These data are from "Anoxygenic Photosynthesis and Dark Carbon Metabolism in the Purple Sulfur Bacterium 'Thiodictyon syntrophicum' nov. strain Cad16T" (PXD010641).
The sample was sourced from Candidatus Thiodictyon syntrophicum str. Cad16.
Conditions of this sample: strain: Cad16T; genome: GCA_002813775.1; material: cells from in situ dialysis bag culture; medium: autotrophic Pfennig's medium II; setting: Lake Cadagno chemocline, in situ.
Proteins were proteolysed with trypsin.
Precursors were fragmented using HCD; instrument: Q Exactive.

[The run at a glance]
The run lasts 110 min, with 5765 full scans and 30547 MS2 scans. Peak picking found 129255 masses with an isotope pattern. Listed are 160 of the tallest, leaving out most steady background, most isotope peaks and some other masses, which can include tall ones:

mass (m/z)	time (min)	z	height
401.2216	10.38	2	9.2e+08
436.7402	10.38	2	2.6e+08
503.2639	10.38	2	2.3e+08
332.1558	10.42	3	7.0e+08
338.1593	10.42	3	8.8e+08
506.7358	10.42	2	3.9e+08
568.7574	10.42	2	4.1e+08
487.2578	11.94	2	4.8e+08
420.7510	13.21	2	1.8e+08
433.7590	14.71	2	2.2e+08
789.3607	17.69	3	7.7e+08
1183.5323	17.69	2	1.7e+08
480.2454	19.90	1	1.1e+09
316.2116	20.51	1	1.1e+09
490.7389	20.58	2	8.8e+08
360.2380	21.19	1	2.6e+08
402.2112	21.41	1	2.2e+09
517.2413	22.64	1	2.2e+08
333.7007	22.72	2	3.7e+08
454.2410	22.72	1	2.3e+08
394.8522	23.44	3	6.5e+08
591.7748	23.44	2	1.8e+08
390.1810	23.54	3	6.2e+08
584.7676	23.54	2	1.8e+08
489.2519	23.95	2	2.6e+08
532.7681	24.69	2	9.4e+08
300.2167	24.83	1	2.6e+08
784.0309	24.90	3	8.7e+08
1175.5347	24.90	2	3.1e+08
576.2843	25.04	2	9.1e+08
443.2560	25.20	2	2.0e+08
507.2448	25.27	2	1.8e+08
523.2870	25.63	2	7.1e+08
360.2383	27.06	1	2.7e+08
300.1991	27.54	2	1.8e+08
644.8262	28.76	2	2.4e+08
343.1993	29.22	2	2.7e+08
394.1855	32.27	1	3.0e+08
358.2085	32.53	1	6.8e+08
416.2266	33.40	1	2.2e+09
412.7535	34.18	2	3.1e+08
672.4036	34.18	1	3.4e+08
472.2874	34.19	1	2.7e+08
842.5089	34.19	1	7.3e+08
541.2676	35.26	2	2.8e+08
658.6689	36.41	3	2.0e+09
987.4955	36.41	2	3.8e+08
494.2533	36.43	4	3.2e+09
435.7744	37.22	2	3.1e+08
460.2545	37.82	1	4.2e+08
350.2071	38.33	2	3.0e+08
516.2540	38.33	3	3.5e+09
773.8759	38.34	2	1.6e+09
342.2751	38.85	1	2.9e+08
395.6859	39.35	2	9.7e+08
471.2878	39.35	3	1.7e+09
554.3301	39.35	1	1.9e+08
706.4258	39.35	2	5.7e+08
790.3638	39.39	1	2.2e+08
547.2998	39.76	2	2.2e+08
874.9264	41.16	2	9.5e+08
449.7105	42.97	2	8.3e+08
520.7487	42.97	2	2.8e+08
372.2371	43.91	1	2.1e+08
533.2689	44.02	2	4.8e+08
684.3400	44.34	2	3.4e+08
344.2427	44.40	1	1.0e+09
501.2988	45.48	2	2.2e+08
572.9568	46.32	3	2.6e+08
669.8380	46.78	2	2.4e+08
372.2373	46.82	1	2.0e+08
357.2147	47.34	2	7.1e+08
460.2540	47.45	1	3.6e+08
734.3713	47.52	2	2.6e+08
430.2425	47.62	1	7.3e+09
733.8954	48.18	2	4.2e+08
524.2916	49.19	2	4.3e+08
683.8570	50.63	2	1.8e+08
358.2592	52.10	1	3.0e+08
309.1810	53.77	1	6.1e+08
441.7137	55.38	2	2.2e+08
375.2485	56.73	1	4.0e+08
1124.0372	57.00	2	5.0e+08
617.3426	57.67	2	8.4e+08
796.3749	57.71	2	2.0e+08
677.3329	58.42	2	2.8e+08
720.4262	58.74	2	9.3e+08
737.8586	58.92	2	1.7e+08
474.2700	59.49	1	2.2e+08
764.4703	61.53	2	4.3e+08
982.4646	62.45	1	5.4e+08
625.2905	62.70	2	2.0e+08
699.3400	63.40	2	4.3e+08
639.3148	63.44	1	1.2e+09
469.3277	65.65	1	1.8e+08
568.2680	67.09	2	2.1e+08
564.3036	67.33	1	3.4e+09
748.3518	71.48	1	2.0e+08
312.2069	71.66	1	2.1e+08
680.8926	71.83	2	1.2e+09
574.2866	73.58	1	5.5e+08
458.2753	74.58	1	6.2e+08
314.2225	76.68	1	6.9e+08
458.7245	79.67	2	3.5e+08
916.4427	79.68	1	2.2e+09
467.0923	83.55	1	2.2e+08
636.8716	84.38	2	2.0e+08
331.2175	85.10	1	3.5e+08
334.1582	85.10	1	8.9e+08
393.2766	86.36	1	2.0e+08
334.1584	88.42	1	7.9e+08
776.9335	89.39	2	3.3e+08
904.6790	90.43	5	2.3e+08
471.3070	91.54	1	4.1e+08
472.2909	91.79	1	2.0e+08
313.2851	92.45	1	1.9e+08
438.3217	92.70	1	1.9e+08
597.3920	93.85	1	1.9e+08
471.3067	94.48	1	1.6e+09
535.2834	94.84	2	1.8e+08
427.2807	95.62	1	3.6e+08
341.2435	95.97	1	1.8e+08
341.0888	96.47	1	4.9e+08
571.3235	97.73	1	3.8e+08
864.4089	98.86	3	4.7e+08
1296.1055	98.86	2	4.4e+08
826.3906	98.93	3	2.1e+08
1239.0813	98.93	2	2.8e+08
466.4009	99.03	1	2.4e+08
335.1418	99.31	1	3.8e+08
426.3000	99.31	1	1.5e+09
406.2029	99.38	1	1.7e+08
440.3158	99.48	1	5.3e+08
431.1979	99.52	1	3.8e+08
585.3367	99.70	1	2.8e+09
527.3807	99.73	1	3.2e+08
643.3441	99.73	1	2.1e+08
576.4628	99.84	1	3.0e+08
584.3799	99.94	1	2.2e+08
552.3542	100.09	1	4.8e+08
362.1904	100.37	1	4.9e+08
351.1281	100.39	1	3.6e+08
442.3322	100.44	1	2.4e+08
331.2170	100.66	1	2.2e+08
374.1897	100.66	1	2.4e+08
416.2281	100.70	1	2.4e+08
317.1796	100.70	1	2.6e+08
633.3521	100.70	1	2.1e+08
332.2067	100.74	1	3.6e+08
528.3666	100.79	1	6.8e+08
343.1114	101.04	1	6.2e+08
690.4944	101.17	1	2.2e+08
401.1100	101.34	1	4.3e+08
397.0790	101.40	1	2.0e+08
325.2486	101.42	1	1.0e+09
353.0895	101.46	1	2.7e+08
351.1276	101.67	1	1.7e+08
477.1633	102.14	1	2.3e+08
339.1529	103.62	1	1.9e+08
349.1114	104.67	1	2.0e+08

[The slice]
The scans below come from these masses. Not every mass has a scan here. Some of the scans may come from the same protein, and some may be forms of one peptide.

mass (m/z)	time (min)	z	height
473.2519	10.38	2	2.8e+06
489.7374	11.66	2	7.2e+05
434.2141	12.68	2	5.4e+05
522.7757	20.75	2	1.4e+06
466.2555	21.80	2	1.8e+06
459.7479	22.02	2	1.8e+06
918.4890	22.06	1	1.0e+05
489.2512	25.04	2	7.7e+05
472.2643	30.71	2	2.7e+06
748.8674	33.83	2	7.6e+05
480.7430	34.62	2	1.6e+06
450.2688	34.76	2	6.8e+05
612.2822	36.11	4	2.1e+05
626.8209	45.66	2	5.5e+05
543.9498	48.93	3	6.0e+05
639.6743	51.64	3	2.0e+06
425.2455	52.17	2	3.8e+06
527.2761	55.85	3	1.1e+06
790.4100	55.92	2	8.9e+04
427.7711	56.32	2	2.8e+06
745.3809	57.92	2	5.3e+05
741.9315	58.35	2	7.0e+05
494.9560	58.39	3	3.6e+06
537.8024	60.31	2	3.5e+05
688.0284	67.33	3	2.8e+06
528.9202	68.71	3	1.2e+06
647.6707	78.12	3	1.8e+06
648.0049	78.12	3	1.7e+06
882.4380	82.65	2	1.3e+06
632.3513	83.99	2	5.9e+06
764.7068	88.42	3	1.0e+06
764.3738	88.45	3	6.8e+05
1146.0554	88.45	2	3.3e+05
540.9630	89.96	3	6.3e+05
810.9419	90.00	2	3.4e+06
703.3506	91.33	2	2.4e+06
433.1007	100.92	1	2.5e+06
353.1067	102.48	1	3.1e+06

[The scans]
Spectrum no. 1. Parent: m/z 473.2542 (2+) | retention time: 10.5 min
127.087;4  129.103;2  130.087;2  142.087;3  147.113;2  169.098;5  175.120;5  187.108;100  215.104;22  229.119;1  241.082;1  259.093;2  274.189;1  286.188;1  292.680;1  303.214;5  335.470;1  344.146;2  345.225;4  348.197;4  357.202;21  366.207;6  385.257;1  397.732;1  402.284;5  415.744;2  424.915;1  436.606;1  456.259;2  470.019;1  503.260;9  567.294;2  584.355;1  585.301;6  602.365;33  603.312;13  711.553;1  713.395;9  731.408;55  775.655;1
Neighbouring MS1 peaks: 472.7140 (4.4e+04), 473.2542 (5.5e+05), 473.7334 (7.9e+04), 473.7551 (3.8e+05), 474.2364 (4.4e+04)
Shortlist:
* DVEEAVRK (prob. 0.99)
Source protein: Integration host factor subunit beta (ihfB, A0A2K8U3Q4, Candidatus Thiodictyon)
Peak assignments: y1 147.113, y2 303.214, y3 402.284, y5 602.365, y6 731.408, y6 2+ 366.207, y7 2+ 415.744, b2 215.104, b3 344.146, y1-H2O 129.103, y1-NH3 130.087, y2-NH3 286.188, y3-NH3 385.257, y5-H2O 584.355, y5-H2O 2+ 292.680, y6-H2O 713.395, y6-H2O 2+ 357.202, a2 187.108, internal VE 229.119, internal EE-H2O 241.082, internal EE 259.093, internal EAVR 456.259

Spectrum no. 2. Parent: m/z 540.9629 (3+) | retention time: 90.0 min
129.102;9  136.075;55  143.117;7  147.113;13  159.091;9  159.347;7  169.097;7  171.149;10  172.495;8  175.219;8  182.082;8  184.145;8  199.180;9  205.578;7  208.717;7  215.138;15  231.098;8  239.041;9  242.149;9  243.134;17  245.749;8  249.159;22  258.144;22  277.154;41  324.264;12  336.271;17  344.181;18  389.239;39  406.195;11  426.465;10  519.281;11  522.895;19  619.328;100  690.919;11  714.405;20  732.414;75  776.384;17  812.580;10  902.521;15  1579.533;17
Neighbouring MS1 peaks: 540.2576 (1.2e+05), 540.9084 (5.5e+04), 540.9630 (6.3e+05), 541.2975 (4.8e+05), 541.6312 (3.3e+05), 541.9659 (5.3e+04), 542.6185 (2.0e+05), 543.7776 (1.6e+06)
Shortlist:
* LYLEEAGLLTELEK (prob. 0.99)
Source protein: aconitate hydratase (THSYN_26575, A0A2K8UGA2, Candidatus Thiodictyon)
Peak assignments: y1 147.113, y3 389.239, y5 619.328, y6 732.414, y8 902.521, b2 277.154, b4 519.281, b7 776.384, y1-H2O 129.102, y2-H2O 258.144, y6-H2O 714.405, a2 249.159, internal LT 215.138, internal TE 231.098, internal AGL 242.149, internal LE 243.134, internal LTE 344.181, internal YLE 406.195, immonium Y 136.075

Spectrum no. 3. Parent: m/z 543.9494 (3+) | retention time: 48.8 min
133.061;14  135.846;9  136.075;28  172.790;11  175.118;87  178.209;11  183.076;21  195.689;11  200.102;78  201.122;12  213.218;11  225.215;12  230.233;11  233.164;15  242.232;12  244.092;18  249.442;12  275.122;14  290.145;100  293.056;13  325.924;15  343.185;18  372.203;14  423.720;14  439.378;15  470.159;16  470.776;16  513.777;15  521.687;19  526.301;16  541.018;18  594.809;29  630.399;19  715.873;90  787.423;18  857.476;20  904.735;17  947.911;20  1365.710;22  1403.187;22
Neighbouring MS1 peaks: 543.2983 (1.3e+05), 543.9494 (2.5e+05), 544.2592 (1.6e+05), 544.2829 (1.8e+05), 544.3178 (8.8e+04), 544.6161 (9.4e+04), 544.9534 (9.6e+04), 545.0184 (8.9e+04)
Shortlist:
* AQLEQFIAARPDDR (prob. 0.85)
Source protein: Tetratricopeptide repeat protein (THSYN_27430, A0A2K8UFP2, Candidatus Thiodictyon)
Peak assignments: y1 175.118, y2 290.145, y10 2+ 594.809, y12 2+ 715.873, b2 200.102, b2-NH3 183.076

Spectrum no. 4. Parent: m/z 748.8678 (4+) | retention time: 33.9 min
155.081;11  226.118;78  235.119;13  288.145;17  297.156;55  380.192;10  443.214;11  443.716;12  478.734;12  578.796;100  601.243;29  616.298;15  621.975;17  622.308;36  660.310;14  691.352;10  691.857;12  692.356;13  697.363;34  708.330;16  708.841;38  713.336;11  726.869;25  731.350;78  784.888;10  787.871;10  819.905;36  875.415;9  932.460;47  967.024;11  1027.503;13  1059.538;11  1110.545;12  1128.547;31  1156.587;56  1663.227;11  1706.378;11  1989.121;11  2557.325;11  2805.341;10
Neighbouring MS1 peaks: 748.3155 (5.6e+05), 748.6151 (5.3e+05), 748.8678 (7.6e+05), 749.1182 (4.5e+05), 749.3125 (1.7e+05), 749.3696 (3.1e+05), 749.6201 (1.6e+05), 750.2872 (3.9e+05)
Shortlist:
* HPAPDAAAPGAATPQADAPQPPHQPAGEAPR via the M+1 peak (prob. 0.90)
Source protein: Tetratricopeptide repeat protein (THSYN_27430, A0A2K8UFP2, Candidatus Thiodictyon)
Peak assignments: y7 697.363, y10 1059.538, y11 1156.587, y11 2+ 578.796, y13 2+ 691.352, y14 2+ 726.869, y16 2+ 819.905, y18 2+ 932.460, y18 3+ 621.975, b2 235.119, b7 660.310, b8 731.350, b10 2+ 443.214, b11 2+ 478.734, b12 1027.503, b13 1128.547, y17-NH3 2+ 875.415, b3-H2O 288.145, b8-H2O 713.336, b13-H2O 1110.545, internal PG 155.081, internal PQ 226.118, internal PQA 297.156, b10 2+ isotope 443.716, y18 3+ isotope 622.308, y13 2+ isotope 691.857, y13 2+ 2nd isotope 692.356

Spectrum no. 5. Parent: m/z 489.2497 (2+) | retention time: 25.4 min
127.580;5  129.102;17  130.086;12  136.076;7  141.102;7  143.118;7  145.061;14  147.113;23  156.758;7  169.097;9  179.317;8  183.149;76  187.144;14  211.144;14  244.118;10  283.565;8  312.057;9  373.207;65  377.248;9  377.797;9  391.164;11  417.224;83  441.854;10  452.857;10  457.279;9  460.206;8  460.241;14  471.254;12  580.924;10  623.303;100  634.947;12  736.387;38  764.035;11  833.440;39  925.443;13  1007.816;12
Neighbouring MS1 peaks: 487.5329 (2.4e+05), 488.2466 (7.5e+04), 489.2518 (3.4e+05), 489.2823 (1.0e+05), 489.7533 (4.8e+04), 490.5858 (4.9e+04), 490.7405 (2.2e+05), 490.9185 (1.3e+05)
Shortlist: unidentified

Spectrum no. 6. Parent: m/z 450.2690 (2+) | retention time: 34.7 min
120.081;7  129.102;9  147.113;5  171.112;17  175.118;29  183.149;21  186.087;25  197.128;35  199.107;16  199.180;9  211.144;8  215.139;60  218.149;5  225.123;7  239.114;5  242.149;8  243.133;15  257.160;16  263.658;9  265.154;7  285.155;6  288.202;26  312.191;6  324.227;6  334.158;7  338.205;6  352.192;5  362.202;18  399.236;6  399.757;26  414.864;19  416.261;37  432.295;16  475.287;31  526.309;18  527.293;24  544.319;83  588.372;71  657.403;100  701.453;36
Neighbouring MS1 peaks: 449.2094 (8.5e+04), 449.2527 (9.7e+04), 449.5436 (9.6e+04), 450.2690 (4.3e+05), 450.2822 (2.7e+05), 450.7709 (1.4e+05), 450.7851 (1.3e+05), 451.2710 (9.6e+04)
Shortlist:
* EIIQQLR (prob. 0.70)
* ELIQQIR (prob. 0.30)
These differ only by I and L, which have the same mass.
Source protein: Tetratricopeptide repeat protein (THSYN_27430, A0A2K8UFP2, Candidatus Thiodictyon)
Peak assignments for the leading candidate: y1 175.118, y2 288.202, y3 416.261, y4 544.319, y5 657.403, b2 243.133, y3-NH3 399.236, y4-H2O 526.309, y4-NH3 527.293, b2-H2O 225.123, b3-H2O 338.205, a2 215.139, internal IQ 242.149

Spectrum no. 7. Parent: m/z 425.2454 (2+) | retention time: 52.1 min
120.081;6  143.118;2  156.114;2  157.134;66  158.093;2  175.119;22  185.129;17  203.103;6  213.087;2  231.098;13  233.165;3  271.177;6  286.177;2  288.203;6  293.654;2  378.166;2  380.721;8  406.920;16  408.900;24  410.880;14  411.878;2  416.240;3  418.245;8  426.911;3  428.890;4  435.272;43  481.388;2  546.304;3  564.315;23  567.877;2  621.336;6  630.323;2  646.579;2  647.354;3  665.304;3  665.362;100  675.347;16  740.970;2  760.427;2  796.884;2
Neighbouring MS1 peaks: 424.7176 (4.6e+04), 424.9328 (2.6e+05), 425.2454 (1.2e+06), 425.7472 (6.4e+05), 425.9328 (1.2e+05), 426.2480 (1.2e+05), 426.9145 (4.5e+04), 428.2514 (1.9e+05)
Shortlist:
* ALTEFLR (prob. 0.99)
Source protein: aconitate hydratase (THSYN_26575, A0A2K8UGA2, Candidatus Thiodictyon)
Peak assignments: y1 175.119, y2 288.203, y3 435.272, y4 564.315, y5 665.362, b2 185.129, b3 286.177, y1-NH3 158.093, y2-NH3 271.177, y3-NH3 418.245, y4-H2O 546.304, y5-H2O 647.354, y6-H2O 2+ 380.721, a2 157.134, p-H2O 2+ 416.240, internal TE-CO 203.103, internal TE-H2O 213.087, internal TE 231.098, internal TEF 378.166, immonium F 120.081

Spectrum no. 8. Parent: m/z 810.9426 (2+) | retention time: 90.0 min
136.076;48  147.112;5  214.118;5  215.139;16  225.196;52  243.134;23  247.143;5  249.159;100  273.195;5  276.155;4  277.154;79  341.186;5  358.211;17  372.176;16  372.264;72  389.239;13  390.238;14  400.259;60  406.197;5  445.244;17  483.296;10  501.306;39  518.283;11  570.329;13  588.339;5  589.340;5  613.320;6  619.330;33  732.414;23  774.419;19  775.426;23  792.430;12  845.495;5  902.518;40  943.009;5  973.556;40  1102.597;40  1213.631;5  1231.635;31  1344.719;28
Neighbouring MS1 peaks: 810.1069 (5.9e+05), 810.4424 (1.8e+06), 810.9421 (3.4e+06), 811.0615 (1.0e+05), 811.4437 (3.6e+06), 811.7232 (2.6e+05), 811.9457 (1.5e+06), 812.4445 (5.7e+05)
Same neutral mass as scan 2, at another charge and at about the same time. Shared peaks include that scan's b2, y1, y3, y5, y6 and y8.
Shortlist:
* LYLEEAGLLTELEK (prob. 0.99)
Source protein: aconitate hydratase (THSYN_26575, A0A2K8UGA2, Candidatus Thiodictyon)
Peak assignments: y1 147.112, y2 276.155, y3 389.239, y4 518.283, y5 619.330, y6 732.414, y7 845.495, y8 902.518, y9 973.556, y10 1102.597, y11 1231.635, y12 1344.719, b2 277.154, b3 390.238, y11-H2O 1213.631, a2 249.159, internal LT 215.139, internal LE 243.134, internal LEE 372.176, internal YLE 406.197, immonium Y 136.076

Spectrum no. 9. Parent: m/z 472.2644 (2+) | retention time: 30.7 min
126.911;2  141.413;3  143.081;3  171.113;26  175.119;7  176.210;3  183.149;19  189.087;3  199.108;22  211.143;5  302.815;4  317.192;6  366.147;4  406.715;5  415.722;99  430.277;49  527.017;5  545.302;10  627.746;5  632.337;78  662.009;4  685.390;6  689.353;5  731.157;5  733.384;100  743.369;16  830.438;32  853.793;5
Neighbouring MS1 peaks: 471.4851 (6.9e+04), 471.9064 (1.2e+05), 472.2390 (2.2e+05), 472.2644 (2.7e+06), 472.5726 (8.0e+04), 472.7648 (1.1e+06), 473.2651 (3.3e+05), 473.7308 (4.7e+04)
Shortlist:
* LPTSDLAAR (prob. 0.99)
Source protein: aconitate hydratase (THSYN_26575, A0A2K8UGA2, Candidatus Thiodictyon)
Peak assignments: y1 175.119, y3 317.192, y4 430.277, y5 545.302, y6 632.337, y7 733.384, y8 830.438, y8 2+ 415.722, b2 211.143, y8-H2O 2+ 406.715, a2 183.149, internal AA 143.081, internal PT-CO 171.113, internal TS 189.087, internal PT 199.108

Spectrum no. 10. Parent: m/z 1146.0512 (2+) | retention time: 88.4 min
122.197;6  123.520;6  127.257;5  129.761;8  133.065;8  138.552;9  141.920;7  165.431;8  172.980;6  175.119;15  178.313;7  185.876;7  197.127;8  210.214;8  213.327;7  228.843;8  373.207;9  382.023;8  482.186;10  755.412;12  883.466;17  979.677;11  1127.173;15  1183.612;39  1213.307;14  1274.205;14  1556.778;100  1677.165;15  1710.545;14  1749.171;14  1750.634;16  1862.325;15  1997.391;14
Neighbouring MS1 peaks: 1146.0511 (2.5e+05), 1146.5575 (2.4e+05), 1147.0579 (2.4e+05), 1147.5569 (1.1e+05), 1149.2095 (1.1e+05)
Shortlist:
* ATISNM(ox)TPEFGATAGLFYIDR (prob. 0.85)
Source protein: aconitate hydratase (THSYN_26575, A0A2K8UGA2, Candidatus Thiodictyon)
Peak assignments: y1 175.119, y7 883.466, y11 1183.612, y14 1556.778, b4 373.207

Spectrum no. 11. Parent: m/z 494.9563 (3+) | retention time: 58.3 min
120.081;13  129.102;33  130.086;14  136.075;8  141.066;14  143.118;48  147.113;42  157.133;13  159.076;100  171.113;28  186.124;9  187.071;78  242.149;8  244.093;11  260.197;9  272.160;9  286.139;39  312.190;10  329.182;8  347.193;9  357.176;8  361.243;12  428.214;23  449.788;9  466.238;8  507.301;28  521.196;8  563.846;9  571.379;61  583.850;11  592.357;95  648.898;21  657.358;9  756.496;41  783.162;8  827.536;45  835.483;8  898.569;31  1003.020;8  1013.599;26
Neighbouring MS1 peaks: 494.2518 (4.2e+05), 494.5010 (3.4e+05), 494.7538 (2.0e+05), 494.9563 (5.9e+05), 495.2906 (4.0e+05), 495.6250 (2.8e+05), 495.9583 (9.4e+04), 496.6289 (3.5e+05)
Shortlist:
* DALGLDAAGKPITLK (prob. 0.99)
Source protein: aconitate hydratase (THSYN_26575, A0A2K8UGA2, Candidatus Thiodictyon)
Peak assignments: y1 147.113, y2 260.197, y3 361.243, y5 571.379, y7 756.496, y8 827.536, y9 898.569, y9 2+ 449.788, y10 1013.599, y10 2+ 507.301, y11 2+ 563.846, y12 2+ 592.357, y13 2+ 648.898, b2 187.071, b4 357.176, y1-H2O 129.102, y1-NH3 130.086, a2 159.076, a3 272.160, a4 329.182, internal LG-CO 143.118, internal LG 171.113, internal GK 186.124, internal ALG 242.149, internal GLD 286.139, internal PIT 312.190

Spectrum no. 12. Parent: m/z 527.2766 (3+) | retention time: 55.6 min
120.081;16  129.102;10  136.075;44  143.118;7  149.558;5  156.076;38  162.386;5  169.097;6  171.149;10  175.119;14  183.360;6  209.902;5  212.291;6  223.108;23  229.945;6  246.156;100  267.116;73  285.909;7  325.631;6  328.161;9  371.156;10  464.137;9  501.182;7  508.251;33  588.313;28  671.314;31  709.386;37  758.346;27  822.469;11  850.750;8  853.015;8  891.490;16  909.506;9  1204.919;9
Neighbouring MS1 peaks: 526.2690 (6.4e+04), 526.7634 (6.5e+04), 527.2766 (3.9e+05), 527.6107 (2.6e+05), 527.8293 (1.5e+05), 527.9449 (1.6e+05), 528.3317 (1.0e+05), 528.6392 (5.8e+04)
Shortlist:
* KPLPGTDLSYFDAR (prob. 0.90)
Source protein: aconitate hydratase (THSYN_26575, A0A2K8UGA2, Candidatus Thiodictyon)
Peak assignments: y1 175.119, y2 246.156, y4 508.251, y5 671.314, y6 758.346, b7 709.386, b8 822.469, b9 909.506, b9-H2O 891.490, internal PGTD 371.156, immonium F 120.081, immonium Y 136.075

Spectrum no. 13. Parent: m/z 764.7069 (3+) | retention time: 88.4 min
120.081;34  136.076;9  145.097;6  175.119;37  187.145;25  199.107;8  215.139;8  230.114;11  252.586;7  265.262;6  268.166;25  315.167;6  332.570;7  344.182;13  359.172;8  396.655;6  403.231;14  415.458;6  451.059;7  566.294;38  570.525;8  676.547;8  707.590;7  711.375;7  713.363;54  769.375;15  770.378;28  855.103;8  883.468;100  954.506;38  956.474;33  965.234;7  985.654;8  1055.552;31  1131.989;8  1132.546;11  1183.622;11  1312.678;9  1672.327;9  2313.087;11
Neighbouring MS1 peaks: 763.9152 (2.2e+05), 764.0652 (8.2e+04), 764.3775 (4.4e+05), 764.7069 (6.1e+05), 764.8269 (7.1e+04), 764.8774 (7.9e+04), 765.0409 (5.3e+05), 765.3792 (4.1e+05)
Shortlist:
* ATISNM(ox)TPEFGATAGLFYIDR via the M+1 peak (prob. 0.90)
Source protein: aconitate hydratase (THSYN_26575, A0A2K8UGA2, Candidatus Thiodictyon)
Peak assignments: y1 175.119, y3 403.231, y4 566.294, y5 713.363, y7 883.468, y8 954.506, y9 1055.552, y11 1183.622, y12-H2O 1312.678, y14-NH3 2+ 770.378, b3-H2O 268.166, a2 145.097, internal TI-CO 187.145, internal TP 199.107, internal TI 215.139, internal GAT 230.114, internal ISN 315.167, immonium F 120.081, immonium Y 136.076

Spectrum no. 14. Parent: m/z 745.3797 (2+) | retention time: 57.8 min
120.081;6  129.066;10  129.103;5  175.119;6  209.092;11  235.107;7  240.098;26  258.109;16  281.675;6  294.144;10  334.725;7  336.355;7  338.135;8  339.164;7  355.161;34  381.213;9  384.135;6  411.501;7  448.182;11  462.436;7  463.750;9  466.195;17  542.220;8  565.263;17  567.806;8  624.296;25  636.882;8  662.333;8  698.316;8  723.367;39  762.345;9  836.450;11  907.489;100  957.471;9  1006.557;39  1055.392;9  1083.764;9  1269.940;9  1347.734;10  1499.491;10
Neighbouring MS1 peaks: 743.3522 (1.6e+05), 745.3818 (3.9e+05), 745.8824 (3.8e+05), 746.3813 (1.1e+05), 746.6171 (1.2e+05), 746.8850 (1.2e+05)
Shortlist:
* EPEQVALVENYAK (prob. 0.99)
Source protein: aconitate hydratase (THSYN_26575, A0A2K8UGA2, Candidatus Thiodictyon)
Peak assignments: y3 381.213, y5 624.296, y6 723.367, y7 836.450, y8 907.489, y9 1006.557, y10 2+ 567.806, y1-H2O 129.103, b2-H2O 209.092, b3-H2O 338.135, b4-H2O 466.195, b5-H2O 565.263, internal YA 235.107, internal EQ-H2O 240.098, internal EQ 258.109, internal PEQ 355.161

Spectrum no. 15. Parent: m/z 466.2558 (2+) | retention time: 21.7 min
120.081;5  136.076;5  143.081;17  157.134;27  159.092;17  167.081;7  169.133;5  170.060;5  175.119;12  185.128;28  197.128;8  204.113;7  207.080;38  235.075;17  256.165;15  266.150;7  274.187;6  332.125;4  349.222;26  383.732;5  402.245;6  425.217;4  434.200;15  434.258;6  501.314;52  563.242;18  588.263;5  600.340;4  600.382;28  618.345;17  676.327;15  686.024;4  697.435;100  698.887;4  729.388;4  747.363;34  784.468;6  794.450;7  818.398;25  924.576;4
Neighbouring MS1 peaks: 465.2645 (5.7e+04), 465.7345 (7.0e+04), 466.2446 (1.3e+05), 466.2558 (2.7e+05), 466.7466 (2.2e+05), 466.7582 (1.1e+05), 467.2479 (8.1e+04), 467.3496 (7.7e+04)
Shortlist:
* M(ox)SPVVQVR (prob. 0.99)
Source protein: aconitate hydratase (THSYN_26575, A0A2K8UGA2, Candidatus Thiodictyon)
Peak assignments: y1 175.119, y2 274.187, y3 402.245, y4 501.314, y5 600.382, y6 697.435, y6 2+ 349.222, y7 784.468, b2 235.075, b3 332.125, y7-H2O 2+ 383.732, a2 207.080, p-CH4SO 2+ 434.258, internal PV-CO 169.133, internal PV 197.128

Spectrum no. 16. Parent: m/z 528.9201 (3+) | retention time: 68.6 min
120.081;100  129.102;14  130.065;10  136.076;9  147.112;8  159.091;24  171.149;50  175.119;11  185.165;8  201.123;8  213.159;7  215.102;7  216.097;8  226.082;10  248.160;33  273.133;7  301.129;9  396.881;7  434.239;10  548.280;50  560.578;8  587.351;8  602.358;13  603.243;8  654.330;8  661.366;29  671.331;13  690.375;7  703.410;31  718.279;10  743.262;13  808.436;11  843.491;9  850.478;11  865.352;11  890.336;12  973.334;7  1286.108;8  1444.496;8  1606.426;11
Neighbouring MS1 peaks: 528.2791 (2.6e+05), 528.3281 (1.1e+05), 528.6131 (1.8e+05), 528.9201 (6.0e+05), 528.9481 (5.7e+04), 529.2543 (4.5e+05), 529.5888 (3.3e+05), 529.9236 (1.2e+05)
Shortlist:
* NEDRFDFINWTK (prob. 0.99)
Source protein: aconitate hydratase (THSYN_26575, A0A2K8UGA2, Candidatus Thiodictyon)
Peak assignments: y1 147.112, y2 248.160, y3 434.239, y4 548.280, y5 661.366, y6 808.436, y10 2+ 671.331, y1-H2O 129.102, b2-H2O 226.082, a2 216.097, internal NW-CO 273.133, internal NW 301.129, immonium F 120.081, immonium W 159.091

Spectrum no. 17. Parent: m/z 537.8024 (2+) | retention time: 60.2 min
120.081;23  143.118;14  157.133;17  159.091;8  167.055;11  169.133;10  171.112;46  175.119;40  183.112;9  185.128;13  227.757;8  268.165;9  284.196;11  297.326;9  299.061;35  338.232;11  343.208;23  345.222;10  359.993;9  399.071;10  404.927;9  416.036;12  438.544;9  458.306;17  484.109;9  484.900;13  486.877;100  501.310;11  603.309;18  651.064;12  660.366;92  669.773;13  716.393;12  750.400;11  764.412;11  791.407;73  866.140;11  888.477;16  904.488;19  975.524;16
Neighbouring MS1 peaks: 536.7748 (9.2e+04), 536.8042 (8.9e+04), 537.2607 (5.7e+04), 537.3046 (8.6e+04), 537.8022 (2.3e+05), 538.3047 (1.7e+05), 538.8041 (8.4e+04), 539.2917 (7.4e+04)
Shortlist:
* VALMSDLVAR (prob. 0.99)
Source protein: Tetratricopeptide repeat protein (THSYN_27430, A0A2K8UFP2, Candidatus Thiodictyon)
Peak assignments: y1 175.119, y3 345.222, y4 458.306, y6 660.366, y7 791.407, y8 904.488, y9 975.524, b2 171.112, b3 284.196, a2 143.118, internal AL-CO 157.133, internal AL 185.128

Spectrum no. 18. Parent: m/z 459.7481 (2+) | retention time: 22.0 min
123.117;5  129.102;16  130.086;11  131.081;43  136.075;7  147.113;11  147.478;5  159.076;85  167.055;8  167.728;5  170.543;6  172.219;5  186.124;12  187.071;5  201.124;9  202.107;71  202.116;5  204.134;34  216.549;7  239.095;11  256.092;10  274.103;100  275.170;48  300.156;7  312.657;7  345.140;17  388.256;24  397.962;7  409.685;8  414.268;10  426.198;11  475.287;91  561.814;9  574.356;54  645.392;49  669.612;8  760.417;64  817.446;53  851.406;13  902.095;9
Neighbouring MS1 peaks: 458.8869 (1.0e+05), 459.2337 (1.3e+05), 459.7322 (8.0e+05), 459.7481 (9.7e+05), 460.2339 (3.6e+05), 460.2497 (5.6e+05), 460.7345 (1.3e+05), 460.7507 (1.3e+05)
Shortlist:
* TGDAVSLAGK (prob. 0.99)
Source protein: Integration host factor subunit beta (ihfB, A0A2K8U3Q4, Candidatus Thiodictyon)
Peak assignments: y1 147.113, y2 204.134, y3 275.170, y4 388.256, y5 475.287, y6 574.356, y7 645.392, y8 760.417, y9 817.446, b2 159.076, b3 274.103, b4 345.140, y1-H2O 129.102, y1-NH3 130.086, y2-H2O 186.124, b3-H2O 256.092, b5-H2O 426.198, a2 131.081, internal DA 187.071, internal SL 201.124

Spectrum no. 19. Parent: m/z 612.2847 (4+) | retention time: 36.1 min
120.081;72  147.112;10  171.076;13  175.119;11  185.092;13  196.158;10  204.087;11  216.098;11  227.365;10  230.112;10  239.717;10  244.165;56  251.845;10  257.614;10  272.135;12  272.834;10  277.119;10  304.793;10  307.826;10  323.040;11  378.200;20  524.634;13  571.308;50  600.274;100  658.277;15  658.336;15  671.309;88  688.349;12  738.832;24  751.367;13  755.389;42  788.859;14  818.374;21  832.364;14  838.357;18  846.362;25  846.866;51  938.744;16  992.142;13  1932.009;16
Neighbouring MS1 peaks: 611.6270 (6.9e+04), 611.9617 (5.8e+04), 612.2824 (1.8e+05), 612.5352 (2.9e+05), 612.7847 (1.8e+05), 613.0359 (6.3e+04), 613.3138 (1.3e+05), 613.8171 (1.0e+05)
Shortlist:
* DRVNDAFEAGREDESPSPTEPK (prob. 0.90)
Source protein: Integration host factor subunit beta (ihfB, A0A2K8U3Q4, Candidatus Thiodictyon)
Peak assignments: y1 147.112, y2 244.165, y5 571.308, y6 658.336, y7 755.389, y7 2+ 378.200, b2 272.135, b5 600.274, b6 671.309, b7 818.374, b15 2+ 846.362, internal SP 185.092, internal FE 277.119, immonium F 120.081, b15 2+ isotope 846.866

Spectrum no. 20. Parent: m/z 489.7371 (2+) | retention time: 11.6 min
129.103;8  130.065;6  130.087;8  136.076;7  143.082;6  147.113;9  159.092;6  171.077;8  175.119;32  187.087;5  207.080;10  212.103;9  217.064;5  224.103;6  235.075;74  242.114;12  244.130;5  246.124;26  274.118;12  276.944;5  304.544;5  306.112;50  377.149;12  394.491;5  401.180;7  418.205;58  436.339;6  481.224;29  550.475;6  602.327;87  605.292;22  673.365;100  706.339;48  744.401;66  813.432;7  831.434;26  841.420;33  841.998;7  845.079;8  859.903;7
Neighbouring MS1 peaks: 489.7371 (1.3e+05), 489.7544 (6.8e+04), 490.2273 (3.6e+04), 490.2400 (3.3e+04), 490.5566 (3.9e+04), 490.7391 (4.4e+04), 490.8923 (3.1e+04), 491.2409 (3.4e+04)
Shortlist:
* M(ox)SAALAGGER (prob. 0.99)
Source protein: Integration host factor subunit beta (ihfB, A0A2K8U3Q4, Candidatus Thiodictyon)
Peak assignments: y1 175.119, y4 418.205, y6 602.327, y7 673.365, y8 744.401, y9 831.434, b2 235.075, b3 306.112, b4 377.149, y4-NH3 401.180, b2-CH4SO 171.077, b2-H2O 217.064, b3-CH4SO 242.114, a2 207.080, p-NH3 2+ 481.224, internal AA 143.082

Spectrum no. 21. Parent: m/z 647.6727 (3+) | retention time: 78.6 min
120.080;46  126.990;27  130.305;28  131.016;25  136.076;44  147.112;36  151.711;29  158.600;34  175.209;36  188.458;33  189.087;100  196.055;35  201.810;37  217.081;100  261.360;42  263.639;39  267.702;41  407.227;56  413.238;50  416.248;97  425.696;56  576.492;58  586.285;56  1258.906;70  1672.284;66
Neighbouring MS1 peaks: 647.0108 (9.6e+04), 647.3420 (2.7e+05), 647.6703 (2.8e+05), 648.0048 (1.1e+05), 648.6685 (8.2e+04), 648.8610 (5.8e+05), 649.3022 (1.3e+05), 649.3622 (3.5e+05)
Shortlist:
* SELIDVLAAEQDHLPYK (prob. 0.55)
Source protein: Integration host factor subunit beta (ihfB, A0A2K8U3Q4, Candidatus Thiodictyon), if the peptide is right
Peak assignments: y1 147.112, y3 407.227, y10 2+ 586.285, b2 217.081, a2 189.087, immonium Y 136.076

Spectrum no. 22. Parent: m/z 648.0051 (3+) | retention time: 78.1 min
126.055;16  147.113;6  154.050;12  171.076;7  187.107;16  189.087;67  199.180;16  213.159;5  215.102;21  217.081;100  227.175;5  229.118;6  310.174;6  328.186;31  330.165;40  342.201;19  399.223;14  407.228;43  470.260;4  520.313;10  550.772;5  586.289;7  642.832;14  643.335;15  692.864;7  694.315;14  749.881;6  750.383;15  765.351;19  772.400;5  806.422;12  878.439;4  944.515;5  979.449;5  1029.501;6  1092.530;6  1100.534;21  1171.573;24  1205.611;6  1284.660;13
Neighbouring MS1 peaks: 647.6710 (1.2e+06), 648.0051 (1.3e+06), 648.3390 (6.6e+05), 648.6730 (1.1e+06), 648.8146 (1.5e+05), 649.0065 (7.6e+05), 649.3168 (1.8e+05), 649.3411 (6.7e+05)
Shortlist:
* SELIDVLAAEQDHLPYK via the M+1 peak (prob. 0.99)
Source protein: Integration host factor subunit beta (ihfB, A0A2K8U3Q4, Candidatus Thiodictyon)
Peak assignments: y1 147.113, y2 310.174, y3 407.228, y4 520.313, y6 772.400, y8 1029.501, y9 1100.534, y9 2+ 550.772, y10 1171.573, y10 2+ 586.289, y11 1284.660, y11 2+ 642.832, y13 2+ 749.881, y14 2+ 806.422, b2 217.081, b3 330.165, a2 189.087, internal DV-CO 187.107, internal LI-CO 199.180, internal VL 213.159, internal DV 215.102, internal LI 227.175, internal ID 229.118, internal IDV 328.186, internal LID 342.201, internal DVLA 399.223, y11 2+ isotope 643.335, y13 2+ isotope 750.383

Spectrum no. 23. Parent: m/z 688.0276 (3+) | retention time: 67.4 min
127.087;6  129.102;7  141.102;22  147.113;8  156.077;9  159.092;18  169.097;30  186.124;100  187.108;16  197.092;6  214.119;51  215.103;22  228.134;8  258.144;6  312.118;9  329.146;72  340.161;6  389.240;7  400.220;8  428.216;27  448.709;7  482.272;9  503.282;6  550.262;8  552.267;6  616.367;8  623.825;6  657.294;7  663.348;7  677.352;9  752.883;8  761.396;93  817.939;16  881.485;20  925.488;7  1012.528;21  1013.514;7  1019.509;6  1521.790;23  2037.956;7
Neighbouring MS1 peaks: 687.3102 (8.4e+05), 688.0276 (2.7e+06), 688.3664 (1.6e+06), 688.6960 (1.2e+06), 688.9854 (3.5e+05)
Shortlist:
* NVDVIPAGNGIMHQINLEK (prob. 0.99)
Source protein: aconitate hydratase (THSYN_26575, A0A2K8UGA2, Candidatus Thiodictyon)
Peak assignments: y1 147.113, y3 389.240, y4 503.282, y5 616.367, y7 881.485, y8 1012.528, y12 2+ 677.352, y14 1521.790, y14 2+ 761.396, y15 2+ 817.939, b2 214.119, b3 329.146, b4 428.216, y1-H2O 129.102, y2-H2O 258.144, y14-NH3 2+ 752.883, b2-NH3 197.092, b3-NH3 312.118, a2 186.124, a4 400.220, internal PA-CO 141.102, internal PA 169.097, internal VD-CO 187.108, internal VD 215.103, internal IN 228.134, internal PAGN 340.161

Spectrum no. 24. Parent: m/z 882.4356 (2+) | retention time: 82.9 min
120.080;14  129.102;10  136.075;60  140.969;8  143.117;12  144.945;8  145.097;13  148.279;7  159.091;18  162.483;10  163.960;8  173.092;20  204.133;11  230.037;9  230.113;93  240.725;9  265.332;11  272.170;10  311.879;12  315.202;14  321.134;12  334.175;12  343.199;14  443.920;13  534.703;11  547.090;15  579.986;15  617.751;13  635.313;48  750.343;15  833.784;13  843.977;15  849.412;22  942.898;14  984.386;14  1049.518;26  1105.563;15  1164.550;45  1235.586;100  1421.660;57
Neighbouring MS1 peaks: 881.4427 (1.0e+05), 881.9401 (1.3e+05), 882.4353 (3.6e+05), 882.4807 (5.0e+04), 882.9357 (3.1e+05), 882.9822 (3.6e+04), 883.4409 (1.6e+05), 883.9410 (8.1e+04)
Shortlist:
* TAGLWADSLVDAEYPR (prob. 0.99)
Source protein: aconitate hydratase (THSYN_26575, A0A2K8UGA2, Candidatus Thiodictyon)
Peak assignments: y2 272.170, y5 635.313, y6 750.343, y7 849.412, y9 1049.518, y10 1164.550, y11 1235.586, y12 1421.660, b2 173.092, b3 230.113, b4 343.199, a2 145.097, a4 315.202, immonium Y 136.075, immonium W 159.091

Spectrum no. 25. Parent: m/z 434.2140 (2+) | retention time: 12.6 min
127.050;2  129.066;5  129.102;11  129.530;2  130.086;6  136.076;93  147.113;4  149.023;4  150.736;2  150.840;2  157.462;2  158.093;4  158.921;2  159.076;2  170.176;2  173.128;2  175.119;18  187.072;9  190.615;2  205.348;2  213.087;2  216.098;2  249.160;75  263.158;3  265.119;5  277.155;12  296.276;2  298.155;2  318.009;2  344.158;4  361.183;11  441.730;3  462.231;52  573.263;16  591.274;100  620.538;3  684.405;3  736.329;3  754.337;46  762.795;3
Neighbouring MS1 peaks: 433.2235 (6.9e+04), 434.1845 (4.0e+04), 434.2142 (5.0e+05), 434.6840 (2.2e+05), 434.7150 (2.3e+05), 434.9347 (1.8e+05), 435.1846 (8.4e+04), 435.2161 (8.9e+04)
Shortlist:
* LYETGER (prob. 0.99)
Source protein: Tetratricopeptide repeat protein (THSYN_27430, A0A2K8UFP2, Candidatus Thiodictyon)
Peak assignments: y1 175.119, y3 361.183, y4 462.231, y5 591.274, y6 754.337, b2 277.155, y1-NH3 158.093, y3-NH3 344.158, y5-H2O 573.263, y6-H2O 736.329, a2 249.160, internal TG 159.076, internal GE 187.072, immonium Y 136.076

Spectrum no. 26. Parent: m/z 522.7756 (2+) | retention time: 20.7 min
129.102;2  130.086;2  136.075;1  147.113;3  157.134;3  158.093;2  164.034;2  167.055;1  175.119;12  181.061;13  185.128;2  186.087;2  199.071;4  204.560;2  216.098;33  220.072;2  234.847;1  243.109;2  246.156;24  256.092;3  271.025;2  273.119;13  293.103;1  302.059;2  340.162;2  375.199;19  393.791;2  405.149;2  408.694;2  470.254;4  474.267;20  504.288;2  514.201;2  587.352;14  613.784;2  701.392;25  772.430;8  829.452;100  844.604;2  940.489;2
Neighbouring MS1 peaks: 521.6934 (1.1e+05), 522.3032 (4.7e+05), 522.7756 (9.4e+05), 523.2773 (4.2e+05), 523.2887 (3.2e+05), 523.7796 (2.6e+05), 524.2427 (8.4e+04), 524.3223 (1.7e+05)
Shortlist:
* SQGANLVEAR (prob. 0.99)
Source protein: Tetratricopeptide repeat protein (THSYN_27430, A0A2K8UFP2, Candidatus Thiodictyon)
Peak assignments: y1 175.119, y2 246.156, y3 375.199, y4 474.267, y5 587.352, y6 701.392, y7 772.430, y8 829.452, b2 216.098, b3 273.119, y1-NH3 158.093, y9-NH3 940.489, y9-H2O 2+ 470.254, b2-NH3 199.071, b3-NH3 256.092, internal QG 186.087, internal GAN 243.109

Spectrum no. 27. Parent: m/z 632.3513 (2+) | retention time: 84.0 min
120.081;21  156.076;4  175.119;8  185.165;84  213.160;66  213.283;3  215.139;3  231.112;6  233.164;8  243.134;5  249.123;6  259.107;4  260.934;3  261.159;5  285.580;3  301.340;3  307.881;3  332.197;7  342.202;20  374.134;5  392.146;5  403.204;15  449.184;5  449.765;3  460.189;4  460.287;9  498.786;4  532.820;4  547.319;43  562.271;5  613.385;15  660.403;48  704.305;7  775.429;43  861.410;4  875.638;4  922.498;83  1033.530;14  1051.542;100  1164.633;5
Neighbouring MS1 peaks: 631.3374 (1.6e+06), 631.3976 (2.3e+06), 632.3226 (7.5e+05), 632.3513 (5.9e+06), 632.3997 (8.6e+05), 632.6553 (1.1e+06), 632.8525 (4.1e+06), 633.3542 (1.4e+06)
Shortlist:
* VLEFDLSSVVR (prob. 0.99)
Source protein: aconitate hydratase (THSYN_26575, A0A2K8UGA2, Candidatus Thiodictyon)
Peak assignments: y1 175.119, y4 460.287, y5 547.319, y6 660.403, y7 775.429, y8 922.498, y9 1051.542, y10 1164.633, b2 213.160, b3 342.202, y9-H2O 1033.530, a2 185.165, internal LE-CO 215.139, internal LE 243.134, internal EFD-H2O 374.134, internal EFD 392.146, immonium F 120.081

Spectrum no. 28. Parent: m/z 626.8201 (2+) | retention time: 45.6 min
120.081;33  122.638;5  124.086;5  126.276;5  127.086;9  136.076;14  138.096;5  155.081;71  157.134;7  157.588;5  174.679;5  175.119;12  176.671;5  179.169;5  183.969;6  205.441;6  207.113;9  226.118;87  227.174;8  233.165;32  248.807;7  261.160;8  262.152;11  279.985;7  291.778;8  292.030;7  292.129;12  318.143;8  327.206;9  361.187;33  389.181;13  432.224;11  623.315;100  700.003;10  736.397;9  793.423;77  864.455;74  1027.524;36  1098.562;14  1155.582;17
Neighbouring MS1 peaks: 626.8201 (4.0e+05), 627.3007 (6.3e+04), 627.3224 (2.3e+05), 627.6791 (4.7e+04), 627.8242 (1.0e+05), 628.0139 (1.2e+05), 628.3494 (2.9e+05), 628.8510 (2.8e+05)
Shortlist:
* PGAYAGLPYTSR (prob. 0.99)
Source protein: aconitate hydratase (THSYN_26575, A0A2K8UGA2, Candidatus Thiodictyon)
Peak assignments: y1 175.119, y2 262.152, y5 623.315, y6 736.397, y7 793.423, y8 864.455, y9 1027.524, y10 1098.562, y11 1155.582, b2 155.081, b3 226.118, b4 389.181, a2 127.086, a4 361.187, internal GAY 292.129, immonium Y 136.076

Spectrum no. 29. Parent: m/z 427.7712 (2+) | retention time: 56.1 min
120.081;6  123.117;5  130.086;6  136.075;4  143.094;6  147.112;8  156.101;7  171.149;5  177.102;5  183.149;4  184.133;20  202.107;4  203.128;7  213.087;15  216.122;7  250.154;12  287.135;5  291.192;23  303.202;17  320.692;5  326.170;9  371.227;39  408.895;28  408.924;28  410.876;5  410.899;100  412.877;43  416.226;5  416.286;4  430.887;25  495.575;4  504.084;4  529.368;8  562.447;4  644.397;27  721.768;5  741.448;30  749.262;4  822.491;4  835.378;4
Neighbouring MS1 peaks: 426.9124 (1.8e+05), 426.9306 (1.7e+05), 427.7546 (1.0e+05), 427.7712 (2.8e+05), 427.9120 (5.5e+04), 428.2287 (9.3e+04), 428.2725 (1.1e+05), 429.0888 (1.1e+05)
Shortlist:
* LPDIIGVK (prob. 0.99)
Source protein: aconitate hydratase (THSYN_26575, A0A2K8UGA2, Candidatus Thiodictyon)
Peak assignments: y1 147.112, y3 303.202, y4 416.286, y5 529.368, y6 644.397, y7 741.448, y7 2+ 371.227, b3 326.170, y1-NH3 130.086, a2 183.149

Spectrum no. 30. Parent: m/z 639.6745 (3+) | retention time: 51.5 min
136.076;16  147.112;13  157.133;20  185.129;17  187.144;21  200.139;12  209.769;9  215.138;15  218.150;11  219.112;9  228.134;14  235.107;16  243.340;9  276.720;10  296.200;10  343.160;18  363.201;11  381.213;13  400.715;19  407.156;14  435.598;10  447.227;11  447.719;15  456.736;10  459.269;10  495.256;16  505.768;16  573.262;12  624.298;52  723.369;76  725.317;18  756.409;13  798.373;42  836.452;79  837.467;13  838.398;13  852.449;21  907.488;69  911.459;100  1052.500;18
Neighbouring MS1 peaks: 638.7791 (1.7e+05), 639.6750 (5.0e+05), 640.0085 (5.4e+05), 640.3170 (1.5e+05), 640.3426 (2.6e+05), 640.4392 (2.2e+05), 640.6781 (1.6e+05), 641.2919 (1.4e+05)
Relative to scan 14, the neutral mass is about 427.26 Da heavier. Shared peaks include that scan's y3, y5, y6, y7 and y8.
Shortlist:
* LTGREPEQVALVENYAK (prob. 0.99)
Source protein: aconitate hydratase (THSYN_26575, A0A2K8UGA2, Candidatus Thiodictyon)
Peak assignments: y1 147.112, y2 218.150, y3 381.213, y4 495.256, y5 624.298, y6 723.369, y7 836.452, y8 907.488, b2 215.138, b8 911.459, b9 2+ 505.768, y2-H2O 200.139, y3-H2O 363.201, b8-H2O 2+ 447.227, b8-NH3 2+ 447.719, a2 187.144, internal AL-CO 157.133, internal AL 185.129, internal QV 228.134, internal YA 235.107, internal VEN 343.160, internal ENY 407.156, immonium Y 136.076

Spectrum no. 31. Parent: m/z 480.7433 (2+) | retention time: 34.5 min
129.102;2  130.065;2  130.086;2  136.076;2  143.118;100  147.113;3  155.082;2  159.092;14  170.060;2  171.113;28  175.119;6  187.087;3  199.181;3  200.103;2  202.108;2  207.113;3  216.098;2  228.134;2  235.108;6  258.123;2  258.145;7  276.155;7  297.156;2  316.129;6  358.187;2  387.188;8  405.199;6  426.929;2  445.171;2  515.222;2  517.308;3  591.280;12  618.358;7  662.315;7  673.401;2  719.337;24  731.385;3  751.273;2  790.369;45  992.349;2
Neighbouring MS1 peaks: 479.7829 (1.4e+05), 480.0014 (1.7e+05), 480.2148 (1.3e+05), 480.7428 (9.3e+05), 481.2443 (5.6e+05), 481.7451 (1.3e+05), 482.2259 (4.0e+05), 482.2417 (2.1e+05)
Shortlist:
* GIAGAWEEK (prob. 0.99)
Source protein: aconitate hydratase (THSYN_26575, A0A2K8UGA2, Candidatus Thiodictyon)
Peak assignments: y1 147.113, y2 276.155, y3 405.199, y4 591.280, y5 662.315, y6 719.337, y7 790.369, b2 171.113, y1-H2O 129.102, y1-NH3 130.086, y2-H2O 258.145, y3-H2O 387.188, a2 143.118, internal AGA 200.103, internal AW 258.123, internal WE 316.129, internal WEE 445.171, immonium W 159.092

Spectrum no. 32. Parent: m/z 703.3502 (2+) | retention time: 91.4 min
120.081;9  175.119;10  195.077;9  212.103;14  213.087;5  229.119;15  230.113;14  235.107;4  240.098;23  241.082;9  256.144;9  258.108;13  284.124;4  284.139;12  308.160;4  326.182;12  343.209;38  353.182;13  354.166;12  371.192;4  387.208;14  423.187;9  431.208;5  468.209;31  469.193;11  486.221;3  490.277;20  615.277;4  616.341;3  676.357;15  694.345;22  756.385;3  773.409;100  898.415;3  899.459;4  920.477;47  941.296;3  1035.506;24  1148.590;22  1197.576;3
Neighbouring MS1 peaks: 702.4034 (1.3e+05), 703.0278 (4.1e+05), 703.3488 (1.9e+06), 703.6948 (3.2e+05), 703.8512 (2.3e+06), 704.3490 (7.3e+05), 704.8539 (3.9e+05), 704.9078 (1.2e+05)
Shortlist:
* QELDFPWFPAR (prob. 0.99)
Source protein: aconitate hydratase (THSYN_26575, A0A2K8UGA2, Candidatus Thiodictyon)
Peak assignments: y1 175.119, y3 343.209, y4 490.277, y5 676.357, y6 773.409, y6 2+ 387.208, y7 920.477, y8 1035.506, y9 1148.590, b2 258.108, b3 371.192, b4 486.221, y3-NH3 326.182, y6-NH3 756.385, b2-H2O 240.098, b2-NH3 241.082, b3-H2O 353.182, b3-NH3 354.166, b4-H2O 468.209, b4-NH3 469.193, b5-H2O 615.277, b7-H2O 898.415, a2 230.113, p-H2O 2+ 694.345, internal LD 229.119, internal PW-CO 256.144, internal PW 284.139, internal FPW 431.208, immonium F 120.081

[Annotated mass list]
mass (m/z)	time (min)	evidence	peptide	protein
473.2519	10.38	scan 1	DVEEAVRK	ihfB
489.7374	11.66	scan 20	M(ox)SAALAGGER	ihfB
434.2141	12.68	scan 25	LYETGER	Tetratricopeptide repeat protein (A0A2K8UFP2)
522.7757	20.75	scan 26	SQGANLVEAR	Tetratricopeptide repeat protein (A0A2K8UFP2)
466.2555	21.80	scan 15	M(ox)SPVVQVR	aconitate hydratase (A0A2K8UGA2)
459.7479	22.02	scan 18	TGDAVSLAGK	ihfB
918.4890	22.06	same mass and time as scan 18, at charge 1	TGDAVSLAGK	ihfB
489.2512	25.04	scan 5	unlabelled	-
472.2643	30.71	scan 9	LPTSDLAAR	aconitate hydratase (A0A2K8UGA2)
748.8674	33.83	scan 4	HPAPDAAAPGAATPQADAPQPPHQPAGEAPR via the M+1 peak	Tetratricopeptide repeat protein (A0A2K8UFP2)
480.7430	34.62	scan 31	GIAGAWEEK	aconitate hydratase (A0A2K8UGA2)
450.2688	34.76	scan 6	EIIQQLR (I or L uncertain)	Tetratricopeptide repeat protein (A0A2K8UFP2)
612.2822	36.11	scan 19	DRVNDAFEAGREDESPSPTEPK	ihfB
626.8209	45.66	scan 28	PGAYAGLPYTSR	aconitate hydratase (A0A2K8UGA2)
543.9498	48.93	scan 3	AQLEQFIAARPDDR	Tetratricopeptide repeat protein (A0A2K8UFP2)
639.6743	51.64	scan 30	LTGREPEQVALVENYAK	aconitate hydratase (A0A2K8UGA2)
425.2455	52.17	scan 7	ALTEFLR	aconitate hydratase (A0A2K8UGA2)
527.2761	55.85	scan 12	KPLPGTDLSYFDAR	aconitate hydratase (A0A2K8UGA2)
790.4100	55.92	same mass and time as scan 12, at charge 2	KPLPGTDLSYFDAR	aconitate hydratase (A0A2K8UGA2)
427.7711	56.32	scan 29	LPDIIGVK	aconitate hydratase (A0A2K8UGA2)
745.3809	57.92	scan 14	EPEQVALVENYAK	aconitate hydratase (A0A2K8UGA2)
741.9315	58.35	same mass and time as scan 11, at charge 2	DALGLDAAGKPITLK	aconitate hydratase (A0A2K8UGA2)
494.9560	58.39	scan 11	DALGLDAAGKPITLK	aconitate hydratase (A0A2K8UGA2)
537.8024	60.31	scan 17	VALMSDLVAR	Tetratricopeptide repeat protein (A0A2K8UFP2)
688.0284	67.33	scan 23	NVDVIPAGNGIMHQINLEK	aconitate hydratase (A0A2K8UGA2)
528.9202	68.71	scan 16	NEDRFDFINWTK	aconitate hydratase (A0A2K8UGA2)
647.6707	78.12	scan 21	SELIDVLAAEQDHLPYK (uncertain)	ihfB, if the peptide is right
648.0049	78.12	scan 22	SELIDVLAAEQDHLPYK via the M+1 peak	ihfB
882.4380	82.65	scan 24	TAGLWADSLVDAEYPR	aconitate hydratase (A0A2K8UGA2)
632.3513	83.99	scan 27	VLEFDLSSVVR	aconitate hydratase (A0A2K8UGA2)
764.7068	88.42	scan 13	ATISNM(ox)TPEFGATAGLFYIDR via the M+1 peak	aconitate hydratase (A0A2K8UGA2)
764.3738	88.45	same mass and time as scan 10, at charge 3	ATISNM(ox)TPEFGATAGLFYIDR	aconitate hydratase (A0A2K8UGA2)
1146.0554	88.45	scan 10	ATISNM(ox)TPEFGATAGLFYIDR	aconitate hydratase (A0A2K8UGA2)
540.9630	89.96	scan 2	LYLEEAGLLTELEK	aconitate hydratase (A0A2K8UGA2)
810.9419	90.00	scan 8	LYLEEAGLLTELEK	aconitate hydratase (A0A2K8UGA2)
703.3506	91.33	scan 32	QELDFPWFPAR	aconitate hydratase (A0A2K8UGA2)
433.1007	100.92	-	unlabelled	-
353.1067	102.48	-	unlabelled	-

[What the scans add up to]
- Scans 1, 18, 19, 20 and 22: 5 peptides of Integration host factor subunit beta (ihfB, A0A2K8U3Q4, Candidatus Thiodictyon). These scans cover residues 4-28, 33-42, 66-75 and 88-109 of its 116 residues. Scan 21 may belong here too.
- Scans 2, 7, 8, 9, 10, 11, 12, 13, 14, 15, 16, 23, 24, 27, 28, 29, 30, 31 and 32: 17 peptides of aconitate hydratase (THSYN_26575, A0A2K8UGA2, Candidatus Thiodictyon). These scans cover residues 7-20, 28-39, 66-76, 145-156, 161-187, 234-241, 258-264, 289-309, 317-360, 372-389, 449-462 and 542-556 of its 864 residues.
- Scans 3, 4, 6, 17, 25 and 26: 6 peptides of Tetratricopeptide repeat protein (THSYN_27430, A0A2K8UFP2, Candidatus Thiodictyon). These scans cover residues 228-237, 297-310, 370-376, 404-413, 431-437 and 624-654 of its 654 residues.